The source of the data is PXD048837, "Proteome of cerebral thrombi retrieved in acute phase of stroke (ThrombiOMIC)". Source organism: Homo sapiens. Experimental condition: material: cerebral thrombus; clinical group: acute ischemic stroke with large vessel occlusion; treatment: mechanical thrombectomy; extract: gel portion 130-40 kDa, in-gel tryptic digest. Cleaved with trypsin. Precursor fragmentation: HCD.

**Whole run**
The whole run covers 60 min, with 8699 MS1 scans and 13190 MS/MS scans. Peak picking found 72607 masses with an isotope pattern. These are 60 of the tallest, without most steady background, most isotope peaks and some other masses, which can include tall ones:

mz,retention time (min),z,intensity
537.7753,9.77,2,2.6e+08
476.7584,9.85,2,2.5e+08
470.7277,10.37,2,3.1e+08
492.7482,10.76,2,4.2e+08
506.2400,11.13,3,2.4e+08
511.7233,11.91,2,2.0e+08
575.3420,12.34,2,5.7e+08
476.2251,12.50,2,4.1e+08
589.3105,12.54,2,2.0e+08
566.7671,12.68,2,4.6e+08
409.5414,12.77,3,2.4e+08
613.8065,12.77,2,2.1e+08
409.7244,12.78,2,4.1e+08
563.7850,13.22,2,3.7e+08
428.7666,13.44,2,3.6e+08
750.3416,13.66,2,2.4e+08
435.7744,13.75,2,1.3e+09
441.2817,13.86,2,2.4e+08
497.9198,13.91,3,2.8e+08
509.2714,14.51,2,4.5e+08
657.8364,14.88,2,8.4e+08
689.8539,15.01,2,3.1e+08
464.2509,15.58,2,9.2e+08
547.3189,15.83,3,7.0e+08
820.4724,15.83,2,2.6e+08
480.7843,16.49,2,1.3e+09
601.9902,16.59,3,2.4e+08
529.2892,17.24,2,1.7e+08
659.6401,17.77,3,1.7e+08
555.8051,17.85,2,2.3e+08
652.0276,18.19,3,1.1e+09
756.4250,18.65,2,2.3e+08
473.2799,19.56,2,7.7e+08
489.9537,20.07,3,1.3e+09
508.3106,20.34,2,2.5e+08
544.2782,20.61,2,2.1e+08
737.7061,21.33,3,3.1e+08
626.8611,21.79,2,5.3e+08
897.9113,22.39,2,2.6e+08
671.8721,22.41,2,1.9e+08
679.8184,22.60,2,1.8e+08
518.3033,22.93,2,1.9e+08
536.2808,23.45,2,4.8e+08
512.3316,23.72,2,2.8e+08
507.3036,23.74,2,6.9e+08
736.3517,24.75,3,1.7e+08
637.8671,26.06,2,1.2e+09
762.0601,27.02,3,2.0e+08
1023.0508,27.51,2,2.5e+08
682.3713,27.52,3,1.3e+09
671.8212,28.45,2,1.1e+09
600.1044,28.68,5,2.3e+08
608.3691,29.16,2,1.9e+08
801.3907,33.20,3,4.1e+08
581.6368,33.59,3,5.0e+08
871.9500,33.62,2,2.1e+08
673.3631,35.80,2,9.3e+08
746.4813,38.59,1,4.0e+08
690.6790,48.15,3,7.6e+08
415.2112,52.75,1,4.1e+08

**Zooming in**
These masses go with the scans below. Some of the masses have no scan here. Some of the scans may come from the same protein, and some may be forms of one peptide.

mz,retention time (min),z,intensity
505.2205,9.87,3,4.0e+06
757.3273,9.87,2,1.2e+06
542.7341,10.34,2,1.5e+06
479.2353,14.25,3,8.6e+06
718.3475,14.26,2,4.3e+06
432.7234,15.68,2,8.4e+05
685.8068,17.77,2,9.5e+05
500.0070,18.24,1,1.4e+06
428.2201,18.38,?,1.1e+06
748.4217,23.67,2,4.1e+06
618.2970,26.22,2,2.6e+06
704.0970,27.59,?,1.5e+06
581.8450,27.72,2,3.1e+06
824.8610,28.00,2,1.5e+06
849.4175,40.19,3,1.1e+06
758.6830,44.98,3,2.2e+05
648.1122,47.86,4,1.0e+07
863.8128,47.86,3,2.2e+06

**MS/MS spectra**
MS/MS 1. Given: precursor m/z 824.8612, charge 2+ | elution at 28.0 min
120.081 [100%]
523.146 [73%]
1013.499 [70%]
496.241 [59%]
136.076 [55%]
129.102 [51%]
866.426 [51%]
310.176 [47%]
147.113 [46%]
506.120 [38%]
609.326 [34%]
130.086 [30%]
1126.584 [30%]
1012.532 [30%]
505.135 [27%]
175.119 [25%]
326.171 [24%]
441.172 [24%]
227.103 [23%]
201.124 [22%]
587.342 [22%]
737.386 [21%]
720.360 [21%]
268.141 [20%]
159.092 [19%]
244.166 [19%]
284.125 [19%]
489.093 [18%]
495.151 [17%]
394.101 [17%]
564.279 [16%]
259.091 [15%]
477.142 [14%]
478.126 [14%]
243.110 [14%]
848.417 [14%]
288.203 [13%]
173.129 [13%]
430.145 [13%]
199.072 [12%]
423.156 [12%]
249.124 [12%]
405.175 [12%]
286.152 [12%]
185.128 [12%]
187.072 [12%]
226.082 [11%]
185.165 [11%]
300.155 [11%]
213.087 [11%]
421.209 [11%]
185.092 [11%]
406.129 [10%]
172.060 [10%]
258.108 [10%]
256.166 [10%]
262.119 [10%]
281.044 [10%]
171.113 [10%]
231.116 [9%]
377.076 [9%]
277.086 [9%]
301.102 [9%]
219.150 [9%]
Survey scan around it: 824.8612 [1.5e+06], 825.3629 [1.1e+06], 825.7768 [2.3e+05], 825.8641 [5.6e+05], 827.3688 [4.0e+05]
Interpreted peaks: 147.113 y1 +K | 310.176 y2 +Y | 496.241 y4 +GE | 609.326 y5 +L | 737.386 y6 +Q | 866.426 y7 +E | 1013.499 y8 +F | 1126.584 y9 +L | 243.110 b2 +QN | 394.101 b3 +C[Trioxidation] | 523.146 b4 +E | 129.102 y1-H2O | 130.086 y1-NH3 | 421.209 y3-H2O | 720.360 y6-NH3 | 848.417 y7-H2O | 226.082 b2-NH3 | 377.076 b3-NH3 | 505.135 b4-H2O | 506.120 b4-NH3 | 495.151 a4 | 171.113 int LG | 187.072 int GE | 258.108 int EQ | 281.044 int C[Trioxidation]E | 300.155 int LGE | 405.175 int FEQ | 120.081 immonium F | 136.076 immonium Y
Peptide call: QNC[Trioxidation]ELFEQLGEYK
Estimated confidence: probable
Other possibilities: n/a

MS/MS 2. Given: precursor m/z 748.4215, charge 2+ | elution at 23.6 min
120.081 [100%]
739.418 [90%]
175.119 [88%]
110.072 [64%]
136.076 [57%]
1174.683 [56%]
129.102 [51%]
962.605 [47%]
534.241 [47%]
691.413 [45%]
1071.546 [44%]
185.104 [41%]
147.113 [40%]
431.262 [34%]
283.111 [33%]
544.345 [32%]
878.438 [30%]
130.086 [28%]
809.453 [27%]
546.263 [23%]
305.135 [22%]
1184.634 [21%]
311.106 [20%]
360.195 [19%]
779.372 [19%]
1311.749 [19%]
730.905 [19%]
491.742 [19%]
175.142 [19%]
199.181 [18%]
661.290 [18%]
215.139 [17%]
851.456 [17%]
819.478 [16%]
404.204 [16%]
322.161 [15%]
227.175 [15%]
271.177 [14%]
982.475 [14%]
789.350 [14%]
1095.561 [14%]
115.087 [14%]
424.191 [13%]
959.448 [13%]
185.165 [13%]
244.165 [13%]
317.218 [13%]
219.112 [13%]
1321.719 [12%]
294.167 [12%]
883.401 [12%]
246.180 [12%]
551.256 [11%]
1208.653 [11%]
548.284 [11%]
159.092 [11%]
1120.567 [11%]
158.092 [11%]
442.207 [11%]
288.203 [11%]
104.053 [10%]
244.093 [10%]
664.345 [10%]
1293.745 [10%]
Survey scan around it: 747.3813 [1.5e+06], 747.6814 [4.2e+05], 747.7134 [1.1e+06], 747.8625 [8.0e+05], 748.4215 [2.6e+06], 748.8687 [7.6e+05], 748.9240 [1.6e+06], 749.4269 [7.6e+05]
Interpreted peaks: 175.119 y1 +R | 288.203 y2 +L | 962.605 y8 | 1174.683 y10 +PD | 1311.749 y11 +H | 185.104 b1 +[Formyl]-R | 322.161 b2 +H | 534.241 b4 +PD | 883.401 b7 +YSV | 442.207 b7 2+ | 982.475 b8 +V | 491.742 b8 2+ | 1095.561 b9 +L | 548.284 b9 2+ | 1208.653 b10 +L | 1321.719 b11 +L | 158.092 y1-NH3 | 271.177 y2-NH3 | 1293.745 y11-H2O | 305.135 b2-NH3 | 294.167 a2 | 739.418 precursor-H2O 2+ | 199.181 int LL-CO | 227.175 int LL | 110.072 immonium H | 136.076 immonium Y
Peptide call: [Formyl]-RHPDYSVVLLLR
Estimated confidence: likely
Other possibilities: n/a

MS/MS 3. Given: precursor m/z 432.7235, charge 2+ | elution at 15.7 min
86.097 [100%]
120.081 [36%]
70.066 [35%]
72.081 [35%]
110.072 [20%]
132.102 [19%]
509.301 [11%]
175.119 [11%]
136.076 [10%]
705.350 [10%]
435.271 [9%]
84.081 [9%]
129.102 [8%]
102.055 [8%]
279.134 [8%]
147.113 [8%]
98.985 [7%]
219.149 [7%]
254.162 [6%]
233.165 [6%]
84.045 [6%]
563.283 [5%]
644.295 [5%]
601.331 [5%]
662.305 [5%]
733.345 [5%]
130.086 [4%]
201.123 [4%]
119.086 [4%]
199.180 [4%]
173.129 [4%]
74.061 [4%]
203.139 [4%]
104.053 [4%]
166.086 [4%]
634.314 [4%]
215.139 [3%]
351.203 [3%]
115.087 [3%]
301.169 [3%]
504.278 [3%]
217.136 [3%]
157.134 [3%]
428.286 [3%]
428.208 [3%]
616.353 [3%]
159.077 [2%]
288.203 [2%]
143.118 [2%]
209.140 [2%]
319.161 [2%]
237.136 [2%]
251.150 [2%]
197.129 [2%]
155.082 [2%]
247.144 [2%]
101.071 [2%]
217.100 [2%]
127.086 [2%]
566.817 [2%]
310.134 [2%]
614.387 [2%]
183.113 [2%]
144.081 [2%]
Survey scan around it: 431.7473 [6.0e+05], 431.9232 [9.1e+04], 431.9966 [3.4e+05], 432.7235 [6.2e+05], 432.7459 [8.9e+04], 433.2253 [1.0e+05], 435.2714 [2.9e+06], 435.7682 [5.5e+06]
Interpreted peaks: none
Peptide call: not identified

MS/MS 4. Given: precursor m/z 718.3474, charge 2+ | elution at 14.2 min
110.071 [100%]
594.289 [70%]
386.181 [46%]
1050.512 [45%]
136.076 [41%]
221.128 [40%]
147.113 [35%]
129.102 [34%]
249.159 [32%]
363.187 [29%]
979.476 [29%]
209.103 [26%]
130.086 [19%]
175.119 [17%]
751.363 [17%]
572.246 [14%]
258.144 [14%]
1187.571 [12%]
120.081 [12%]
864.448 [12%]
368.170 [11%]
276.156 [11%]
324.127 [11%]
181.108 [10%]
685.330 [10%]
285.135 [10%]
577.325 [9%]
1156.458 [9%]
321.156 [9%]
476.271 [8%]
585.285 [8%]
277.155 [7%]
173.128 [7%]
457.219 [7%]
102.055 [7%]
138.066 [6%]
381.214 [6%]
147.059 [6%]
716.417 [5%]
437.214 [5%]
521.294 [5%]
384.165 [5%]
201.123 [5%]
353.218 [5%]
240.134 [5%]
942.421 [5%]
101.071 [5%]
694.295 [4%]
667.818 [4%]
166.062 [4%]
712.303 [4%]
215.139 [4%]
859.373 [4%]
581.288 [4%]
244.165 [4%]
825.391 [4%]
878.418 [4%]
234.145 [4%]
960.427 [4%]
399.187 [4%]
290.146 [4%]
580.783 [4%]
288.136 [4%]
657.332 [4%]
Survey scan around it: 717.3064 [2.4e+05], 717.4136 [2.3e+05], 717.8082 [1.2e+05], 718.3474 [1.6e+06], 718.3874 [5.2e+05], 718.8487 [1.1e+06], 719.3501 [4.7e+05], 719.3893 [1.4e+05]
Interpreted peaks: 147.113 y1 +K | 276.156 y2 +E | 363.187 y3 +S | 476.271 y4 +L | 751.363 y6 +C[Propionamide]T | 864.448 y7 +I | 979.476 y8 +D | 1050.512 y9 +A | 1187.571 y10 +H | 594.289 y10 2+ | 667.818 y11 2+ +F | 386.181 b3 +TFH | 457.219 b4 +A | 572.246 b5 +D | 685.330 b6 +I | 859.373 b7 +C[Propionamide] | 960.427 b8 +T | 129.102 y1-H2O | 130.086 y1-NH3 | 258.144 y2-H2O | 585.285 y10-H2O 2+ | 368.170 b3-H2O | 942.421 b8-H2O | 221.128 a2 | 657.332 a6 | 173.128 int LS-CO | 181.108 int HA-CO | 201.123 int LS | 209.103 int HA | 215.139 int TL | 285.135 int FH | 288.136 int IC[Propionamide] | 324.127 int HAD | 437.214 int HADI | 102.055 immonium E | 110.071 immonium H | 120.081 immonium F
Peptide call: TFHADIC[Propionamide]TLSEK
Estimated confidence: confident
Other possibilities: n/a

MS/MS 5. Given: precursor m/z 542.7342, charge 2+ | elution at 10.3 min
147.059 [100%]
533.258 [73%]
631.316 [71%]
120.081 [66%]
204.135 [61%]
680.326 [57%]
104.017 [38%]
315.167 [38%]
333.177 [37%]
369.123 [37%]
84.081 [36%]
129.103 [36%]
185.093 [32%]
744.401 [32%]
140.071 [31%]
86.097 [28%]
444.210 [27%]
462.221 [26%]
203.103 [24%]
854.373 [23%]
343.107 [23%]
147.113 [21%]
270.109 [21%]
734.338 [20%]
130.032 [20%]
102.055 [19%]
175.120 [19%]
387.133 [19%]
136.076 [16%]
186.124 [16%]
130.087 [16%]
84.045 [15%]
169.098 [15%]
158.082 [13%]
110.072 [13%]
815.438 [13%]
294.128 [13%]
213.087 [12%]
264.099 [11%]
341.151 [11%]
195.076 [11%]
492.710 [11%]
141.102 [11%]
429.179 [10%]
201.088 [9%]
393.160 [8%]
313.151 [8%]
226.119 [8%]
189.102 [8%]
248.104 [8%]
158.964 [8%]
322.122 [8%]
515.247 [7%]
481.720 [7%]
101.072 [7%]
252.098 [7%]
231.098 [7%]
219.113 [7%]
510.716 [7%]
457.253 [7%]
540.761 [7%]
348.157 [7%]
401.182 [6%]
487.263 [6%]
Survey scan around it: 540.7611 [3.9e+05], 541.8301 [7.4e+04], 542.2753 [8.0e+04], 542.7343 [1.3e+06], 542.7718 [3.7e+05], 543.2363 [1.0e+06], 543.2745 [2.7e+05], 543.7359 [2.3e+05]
Interpreted peaks: 147.113 y1 +K | 204.135 y2 +G | 333.177 y3 +E | 462.221 y4 +E | 533.258 y5 +A | 680.326 y6 +F | 854.373 y7 +C[Propionamide] | 231.098 b2 +ET | 129.103 y1-H2O | 130.087 y1-NH3 | 186.124 y2-H2O | 315.167 y3-H2O | 444.210 y4-H2O | 515.247 y5-H2O | 213.087 b2-H2O | 387.133 b3-H2O | 102.055 a1 | 203.103 a2 | 348.157 int FAE | 393.160 int C[Propionamide]FA | 84.045 immonium E-H2O | 84.081 immonium K-NH3 | 120.081 immonium F
Peptide call: ETC[Propionamide]FAEEGK
Estimated confidence: confident
Other possibilities: n/a

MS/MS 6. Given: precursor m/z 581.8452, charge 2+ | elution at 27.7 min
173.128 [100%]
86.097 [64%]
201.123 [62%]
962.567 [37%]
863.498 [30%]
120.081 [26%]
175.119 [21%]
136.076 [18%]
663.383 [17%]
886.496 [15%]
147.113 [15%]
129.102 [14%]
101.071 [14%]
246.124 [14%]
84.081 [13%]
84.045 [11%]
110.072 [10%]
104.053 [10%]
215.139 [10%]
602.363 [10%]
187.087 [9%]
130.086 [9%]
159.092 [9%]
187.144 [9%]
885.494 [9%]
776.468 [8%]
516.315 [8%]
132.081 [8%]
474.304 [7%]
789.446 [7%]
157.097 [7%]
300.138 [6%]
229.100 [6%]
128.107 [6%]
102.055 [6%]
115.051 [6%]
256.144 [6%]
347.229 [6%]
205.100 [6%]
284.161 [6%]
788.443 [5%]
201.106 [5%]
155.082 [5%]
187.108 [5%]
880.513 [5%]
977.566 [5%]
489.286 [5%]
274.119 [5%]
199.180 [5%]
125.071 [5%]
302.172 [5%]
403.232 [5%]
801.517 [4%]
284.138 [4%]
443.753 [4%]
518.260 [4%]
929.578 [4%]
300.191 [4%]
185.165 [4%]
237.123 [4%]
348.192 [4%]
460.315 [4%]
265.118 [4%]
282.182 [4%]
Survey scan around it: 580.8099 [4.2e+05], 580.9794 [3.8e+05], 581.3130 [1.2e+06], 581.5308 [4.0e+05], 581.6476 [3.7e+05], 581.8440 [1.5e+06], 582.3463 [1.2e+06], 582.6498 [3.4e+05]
Interpreted peaks: 175.119 y1 +R | 403.232 y3 +VE | 516.315 y4 +L | 663.383 y5 +F | 776.468 y6 +L | 863.498 y7 +S | 962.567 y8 +V | 201.123 b2 +TV | 300.191 b3 +V | 282.182 b3-H2O | 173.128 a2 | 187.108 int VS | 348.192 int SLF | 84.045 immonium E-H2O | 86.097 immonium L/I | 102.055 immonium E | 120.081 immonium F
Peptide call: TVVSLFLVER
Estimated confidence: confident
Other possibilities: n/a

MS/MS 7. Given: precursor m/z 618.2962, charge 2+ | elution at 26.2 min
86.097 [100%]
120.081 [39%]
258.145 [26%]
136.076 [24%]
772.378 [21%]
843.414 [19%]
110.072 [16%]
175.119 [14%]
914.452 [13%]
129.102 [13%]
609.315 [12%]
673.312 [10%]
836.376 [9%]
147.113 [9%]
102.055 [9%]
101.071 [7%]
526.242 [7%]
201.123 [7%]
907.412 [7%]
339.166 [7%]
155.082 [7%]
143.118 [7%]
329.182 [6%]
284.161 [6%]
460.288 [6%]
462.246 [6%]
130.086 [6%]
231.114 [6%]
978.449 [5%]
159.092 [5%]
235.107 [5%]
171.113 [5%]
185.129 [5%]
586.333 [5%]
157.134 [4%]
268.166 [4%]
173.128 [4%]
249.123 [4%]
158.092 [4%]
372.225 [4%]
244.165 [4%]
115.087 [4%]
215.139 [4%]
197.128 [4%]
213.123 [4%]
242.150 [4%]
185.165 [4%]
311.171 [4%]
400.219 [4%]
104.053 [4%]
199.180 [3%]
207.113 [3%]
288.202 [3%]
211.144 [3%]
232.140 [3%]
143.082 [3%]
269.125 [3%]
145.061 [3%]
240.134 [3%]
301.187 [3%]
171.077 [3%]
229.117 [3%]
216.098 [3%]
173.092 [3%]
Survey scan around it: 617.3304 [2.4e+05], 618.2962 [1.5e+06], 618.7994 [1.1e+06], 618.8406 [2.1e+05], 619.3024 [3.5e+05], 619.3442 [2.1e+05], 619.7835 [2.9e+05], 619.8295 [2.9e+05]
Interpreted peaks: 175.119 y1 +R | 232.140 y2 +G | 526.242 y4 +FM[Oxidation] | 673.312 y5 +F | 836.376 y6 +Y | 907.412 y7 +A | 978.449 y8 +A | 145.061 b2 +SG | 258.145 b3 +L | 329.182 b4 +A | 400.219 b5 +A | 158.092 y1-NH3 | 462.246 y4-CH4SO | 609.315 y5-CH4SO | 772.378 y6-CH4SO | 843.414 y7-CH4SO | 914.452 y8-CH4SO | 240.134 b3-H2O | 311.171 b4-H2O | 301.187 a4 | 372.225 a5 | 115.087 int AA-CO | 143.082 int AA | 143.118 int GL-CO | 157.134 int LA-CO | 171.113 int GL | 185.129 int LA | 207.113 int AY-CO | 235.107 int AY | 242.150 int GLA | 86.097 immonium L/I | 104.053 immonium M | 120.081 immonium F | 136.076 immonium Y
Peptide call: SGLAAYFFM[Oxidation]GR
Estimated confidence: confident
Other possibilities: n/a

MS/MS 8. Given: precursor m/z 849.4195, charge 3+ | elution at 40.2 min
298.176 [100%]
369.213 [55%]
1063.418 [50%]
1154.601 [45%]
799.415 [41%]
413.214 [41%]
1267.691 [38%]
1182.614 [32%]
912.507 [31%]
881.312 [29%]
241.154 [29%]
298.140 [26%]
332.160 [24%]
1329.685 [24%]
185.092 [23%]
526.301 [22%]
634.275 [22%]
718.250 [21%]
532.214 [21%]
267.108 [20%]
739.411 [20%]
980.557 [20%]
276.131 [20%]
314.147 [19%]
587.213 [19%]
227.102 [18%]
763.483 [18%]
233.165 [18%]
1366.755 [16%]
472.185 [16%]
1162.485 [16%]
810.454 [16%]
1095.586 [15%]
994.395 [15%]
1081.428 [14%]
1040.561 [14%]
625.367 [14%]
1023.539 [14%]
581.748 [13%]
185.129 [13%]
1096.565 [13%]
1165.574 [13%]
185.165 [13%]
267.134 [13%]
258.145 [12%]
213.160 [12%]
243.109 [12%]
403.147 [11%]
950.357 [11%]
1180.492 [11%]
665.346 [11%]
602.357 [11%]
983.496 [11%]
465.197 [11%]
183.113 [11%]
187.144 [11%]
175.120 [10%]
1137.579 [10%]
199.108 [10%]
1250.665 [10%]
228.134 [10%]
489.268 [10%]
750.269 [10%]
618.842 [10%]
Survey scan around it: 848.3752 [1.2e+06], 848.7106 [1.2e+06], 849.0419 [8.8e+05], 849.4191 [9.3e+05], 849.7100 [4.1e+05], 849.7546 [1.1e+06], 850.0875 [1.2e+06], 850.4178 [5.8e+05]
Interpreted peaks: 413.214 y3 +HEK | 526.301 y4 +L | 625.367 y5 +V | 799.415 y6 +C[Propionamide] | 912.507 y7 +L | 1040.561 y8 +Q | 1154.601 y9 +N | 1267.691 y10 +L | 1366.755 y11 +V | 403.147 b3 +MPC[Propionamide] | 718.250 b6 +AED | 881.312 b7 +Y | 994.395 b8 +L | 1081.428 b9 +S | 1180.492 b10 +V | 258.145 y2-H2O | 1023.539 y8-NH3 | 1137.579 y9-NH3 | 1250.665 y10-NH3 | 1063.418 b9-H2O | 1162.485 b10-H2O | 472.185 int PC[Propionamide]AE | 587.213 int PC[Propionamide]AED
Peptide call: MPC[Propionamide]AEDYLSVVLNQLC[Propionamide]VLHEK
Estimated confidence: confident
Other possibilities: n/a

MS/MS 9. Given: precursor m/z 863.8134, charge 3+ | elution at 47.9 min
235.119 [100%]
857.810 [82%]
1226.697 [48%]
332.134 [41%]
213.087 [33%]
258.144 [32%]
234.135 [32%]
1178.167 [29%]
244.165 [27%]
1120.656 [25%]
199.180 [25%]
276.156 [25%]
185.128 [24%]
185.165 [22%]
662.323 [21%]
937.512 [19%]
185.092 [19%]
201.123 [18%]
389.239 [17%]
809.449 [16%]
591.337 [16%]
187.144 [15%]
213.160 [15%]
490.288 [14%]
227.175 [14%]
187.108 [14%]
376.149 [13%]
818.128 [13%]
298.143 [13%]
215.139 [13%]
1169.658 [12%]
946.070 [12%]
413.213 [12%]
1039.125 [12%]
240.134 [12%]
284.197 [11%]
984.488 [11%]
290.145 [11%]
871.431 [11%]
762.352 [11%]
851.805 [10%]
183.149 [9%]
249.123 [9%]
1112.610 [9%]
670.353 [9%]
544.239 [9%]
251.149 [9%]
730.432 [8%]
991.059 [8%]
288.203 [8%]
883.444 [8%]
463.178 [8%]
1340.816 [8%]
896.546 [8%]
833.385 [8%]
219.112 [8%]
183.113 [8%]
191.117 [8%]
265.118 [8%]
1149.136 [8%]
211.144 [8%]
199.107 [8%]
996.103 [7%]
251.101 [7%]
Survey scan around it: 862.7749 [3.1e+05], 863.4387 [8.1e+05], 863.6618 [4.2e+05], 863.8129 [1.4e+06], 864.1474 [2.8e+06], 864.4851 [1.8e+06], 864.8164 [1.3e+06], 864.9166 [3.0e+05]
Interpreted peaks: 276.156 y2 +EK | 389.239 y3 +L | 490.288 y4 +T | 591.337 y5 +T | 883.444 y7 +YE | 984.488 y8 +T | 896.546 y15 2+ | 946.070 y16 2+ +V | 1039.125 y18 2+ +SV | 1120.656 y19 2+ +Y | 1178.167 y20 2+ +D | 1226.697 y21 2+ +P | 818.128 y21 3+ | 235.119 b2 +HP | 258.144 y2-H2O | 1169.658 y20-NH3 2+ | 332.134 b3-H2O | 730.432 b13-H2O 2+ | 991.059 b17-H2O 2+ | 1149.136 b20-NH3 2+ | 857.810 precursor-H2O 3+ | 185.092 int PD-CO | 185.128 int LA | 185.165 int VL-CO | 187.108 int SV | 187.144 int TL-CO | 199.180 int LL-CO | 213.087 int PD | 213.160 int VL | 215.139 int TL | 227.175 int LL | 251.101 int YS | 265.118 int TY | 376.149 int PDY
Peptide call: HPDYSVVLLLRLAKTYETTLEK
Estimated confidence: confident
Other possibilities: n/a

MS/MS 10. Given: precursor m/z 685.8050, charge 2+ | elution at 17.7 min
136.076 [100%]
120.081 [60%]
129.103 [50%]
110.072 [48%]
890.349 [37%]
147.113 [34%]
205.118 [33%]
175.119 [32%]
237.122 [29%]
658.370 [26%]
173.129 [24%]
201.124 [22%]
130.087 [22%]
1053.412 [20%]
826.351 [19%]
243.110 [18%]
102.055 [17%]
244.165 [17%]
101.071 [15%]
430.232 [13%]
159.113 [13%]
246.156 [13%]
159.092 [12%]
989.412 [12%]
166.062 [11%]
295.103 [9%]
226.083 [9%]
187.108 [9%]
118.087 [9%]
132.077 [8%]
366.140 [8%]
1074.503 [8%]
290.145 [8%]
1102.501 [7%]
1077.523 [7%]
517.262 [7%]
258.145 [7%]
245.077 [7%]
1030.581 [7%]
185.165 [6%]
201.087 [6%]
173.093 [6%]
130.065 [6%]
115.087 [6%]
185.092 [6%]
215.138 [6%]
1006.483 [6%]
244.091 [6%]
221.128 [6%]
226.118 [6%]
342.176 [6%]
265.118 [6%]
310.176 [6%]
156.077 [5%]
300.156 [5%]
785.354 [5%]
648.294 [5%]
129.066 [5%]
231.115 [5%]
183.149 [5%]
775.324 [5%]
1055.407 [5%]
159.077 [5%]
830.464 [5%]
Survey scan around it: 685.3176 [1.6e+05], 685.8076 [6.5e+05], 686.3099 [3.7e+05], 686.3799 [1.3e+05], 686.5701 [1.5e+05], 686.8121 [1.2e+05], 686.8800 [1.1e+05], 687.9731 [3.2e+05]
Interpreted peaks: 118.087 y1 +V | 205.118 y2 +S | 775.324 b6 | 890.349 b7 +D | 1053.412 b8 +Y | 187.108 y2-H2O | 826.351 b7-CH4SO | 989.412 b8-CH4SO | 1102.501 b9-CH4SO | 102.055 immonium E | 136.076 immonium Y
Peptide call: RM[Oxidation]PC[Propionamide]AEDYLSV
Estimated confidence: likely
Other possibilities: n/a

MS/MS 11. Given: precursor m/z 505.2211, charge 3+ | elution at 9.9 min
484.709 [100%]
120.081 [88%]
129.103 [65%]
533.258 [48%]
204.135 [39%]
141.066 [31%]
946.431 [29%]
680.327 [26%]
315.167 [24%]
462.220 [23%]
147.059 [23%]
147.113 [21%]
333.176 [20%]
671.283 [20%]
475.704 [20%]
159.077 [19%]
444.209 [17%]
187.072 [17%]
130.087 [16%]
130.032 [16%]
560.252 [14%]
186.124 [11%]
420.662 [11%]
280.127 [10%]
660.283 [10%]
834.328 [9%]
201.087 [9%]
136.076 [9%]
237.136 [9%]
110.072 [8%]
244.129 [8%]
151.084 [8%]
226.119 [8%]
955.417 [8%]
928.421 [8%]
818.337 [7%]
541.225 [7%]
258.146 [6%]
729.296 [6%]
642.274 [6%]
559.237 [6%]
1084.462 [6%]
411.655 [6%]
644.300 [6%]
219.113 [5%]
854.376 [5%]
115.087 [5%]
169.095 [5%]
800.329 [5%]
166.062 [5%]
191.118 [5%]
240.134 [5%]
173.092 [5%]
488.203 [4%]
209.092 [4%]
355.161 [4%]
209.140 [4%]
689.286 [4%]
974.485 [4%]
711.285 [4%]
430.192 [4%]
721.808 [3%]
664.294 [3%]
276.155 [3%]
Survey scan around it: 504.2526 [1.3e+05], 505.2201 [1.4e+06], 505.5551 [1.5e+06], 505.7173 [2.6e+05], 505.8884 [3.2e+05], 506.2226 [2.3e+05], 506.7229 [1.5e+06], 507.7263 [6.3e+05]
Against scan 5, this peptide measures about 429.19 Da heavier. The peaks in common include scan 5's y1, y2, y3, y4, y5, y6 and y7. Shifted by that mass: that scan's b2 to 660.283 (b6 here).
Interpreted peaks: 147.113 y1 +K | 204.135 y2 +G | 333.176 y3 +E | 462.220 y4 +E | 533.258 y5 +A | 680.327 y6 +F | 854.376 y7 +C[Propionamide] | 955.417 y8 +T | 1084.462 y9 +E | 664.294 y11 2+ +DK | 721.808 y12 2+ +D | 187.072 b2 +AD | 430.192 b4 +DK | 559.237 b5 +E | 280.127 b5 2+ | 660.283 b6 +T | 834.328 b7 +C[Propionamide] | 129.103 y1-H2O | 130.087 y1-NH3 | 186.124 y2-H2O | 315.167 y3-H2O | 444.209 y4-H2O | 541.225 b5-H2O | 642.274 b6-H2O | 159.077 a2 | 173.092 int AE-CO | 191.118 int FA-CO | 201.087 int AE | 219.113 int FA | 240.134 int KE-H2O | 244.129 int DK | 258.146 int KE | 488.203 int DDKE | 120.081 immonium F
Peptide call: ADDKETC[Propionamide]FAEEGK
Estimated confidence: confident
Other possibilities: n/a

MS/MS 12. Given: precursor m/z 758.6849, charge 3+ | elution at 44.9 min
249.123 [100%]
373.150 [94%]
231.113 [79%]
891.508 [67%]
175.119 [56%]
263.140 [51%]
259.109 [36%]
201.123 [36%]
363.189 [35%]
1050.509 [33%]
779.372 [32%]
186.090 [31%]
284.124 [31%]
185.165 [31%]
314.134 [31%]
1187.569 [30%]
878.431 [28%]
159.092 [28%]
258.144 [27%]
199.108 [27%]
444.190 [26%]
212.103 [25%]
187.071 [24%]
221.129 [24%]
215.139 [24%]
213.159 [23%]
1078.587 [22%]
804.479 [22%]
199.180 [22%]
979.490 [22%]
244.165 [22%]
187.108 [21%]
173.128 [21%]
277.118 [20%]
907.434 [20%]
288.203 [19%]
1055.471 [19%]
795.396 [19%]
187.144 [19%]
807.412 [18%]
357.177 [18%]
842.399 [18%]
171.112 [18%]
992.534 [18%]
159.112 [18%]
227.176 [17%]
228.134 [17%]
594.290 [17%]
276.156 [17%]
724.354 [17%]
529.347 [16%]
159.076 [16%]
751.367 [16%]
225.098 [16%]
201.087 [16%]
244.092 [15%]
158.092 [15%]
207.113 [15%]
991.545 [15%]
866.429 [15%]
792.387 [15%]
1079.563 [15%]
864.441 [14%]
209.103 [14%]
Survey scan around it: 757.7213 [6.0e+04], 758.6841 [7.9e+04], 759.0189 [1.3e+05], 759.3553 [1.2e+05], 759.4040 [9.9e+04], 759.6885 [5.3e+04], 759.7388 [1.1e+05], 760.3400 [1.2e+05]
Compared with scan 4, the neutral mass is about 838.35 Da heavier. The peaks in common include scan 4's y2, y3, y6, y7, y8, y9, y10 and y10 2+.
Interpreted peaks: 276.156 y2 +EK | 363.189 y3 +S | 751.367 y6 +C[Propionamide]TL | 864.441 y7 +I | 979.490 y8 +D | 1050.509 y9 +A | 1187.569 y10 +H | 594.290 y10 2+ | 842.399 y14 2+ | 277.118 b2 +EF | 258.144 y2-H2O | 259.109 b2-H2O | 373.150 b3-H2O | 444.190 b4-H2O | 1055.471 b18-H2O 2+ | 249.123 a2
Peptide call: EFNAETFTFHADIC[Propionamide]TLSEK
Estimated confidence: confident
Other possibilities: n/a

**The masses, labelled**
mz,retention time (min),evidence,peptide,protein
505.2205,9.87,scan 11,ADDKETC[Propionamide]FAEEGK,ALB
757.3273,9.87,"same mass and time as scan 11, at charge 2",ADDKETC[Propionamide]FAEEGK,ALB
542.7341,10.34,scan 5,ETC[Propionamide]FAEEGK,ALB
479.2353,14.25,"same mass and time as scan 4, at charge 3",TFHADIC[Propionamide]TLSEK,ALB
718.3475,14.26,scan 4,TFHADIC[Propionamide]TLSEK,ALB
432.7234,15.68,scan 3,unlabelled,-
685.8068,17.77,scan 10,RM[Oxidation]PC[Propionamide]AEDYLSV (uncertain),"ALB, if the peptide is right"
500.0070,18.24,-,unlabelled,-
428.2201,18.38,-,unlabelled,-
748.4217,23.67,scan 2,[Formyl]-RHPDYSVVLLLR (uncertain),"ALB, if the peptide is right"
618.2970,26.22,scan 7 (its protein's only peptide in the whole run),SGLAAYFFM[Oxidation]GR,CMTM6 (rests on one peptide)
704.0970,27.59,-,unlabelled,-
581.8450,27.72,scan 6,TVVSLFLVER,SLC2A3
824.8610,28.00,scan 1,QNC[Trioxidation]ELFEQLGEYK,ALB
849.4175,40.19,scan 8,MPC[Propionamide]AEDYLSVVLNQLC[Propionamide]VLHEK,ALB
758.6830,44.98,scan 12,EFNAETFTFHADIC[Propionamide]TLSEK,ALB
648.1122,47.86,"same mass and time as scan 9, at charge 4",HPDYSVVLLLRLAKTYETTLEK,ALB
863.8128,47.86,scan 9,HPDYSVVLLLRLAKTYETTLEK,ALB

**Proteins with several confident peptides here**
- Scans 1, 4, 5, 8, 9, 11 and 12: 7 peptides of Albumin (ALB, P02768). These scans cover residues 362-383, 414-426, 470-490, 525-543 and 585-597 of its 609 residues. Scans 2 and 10 may belong here too.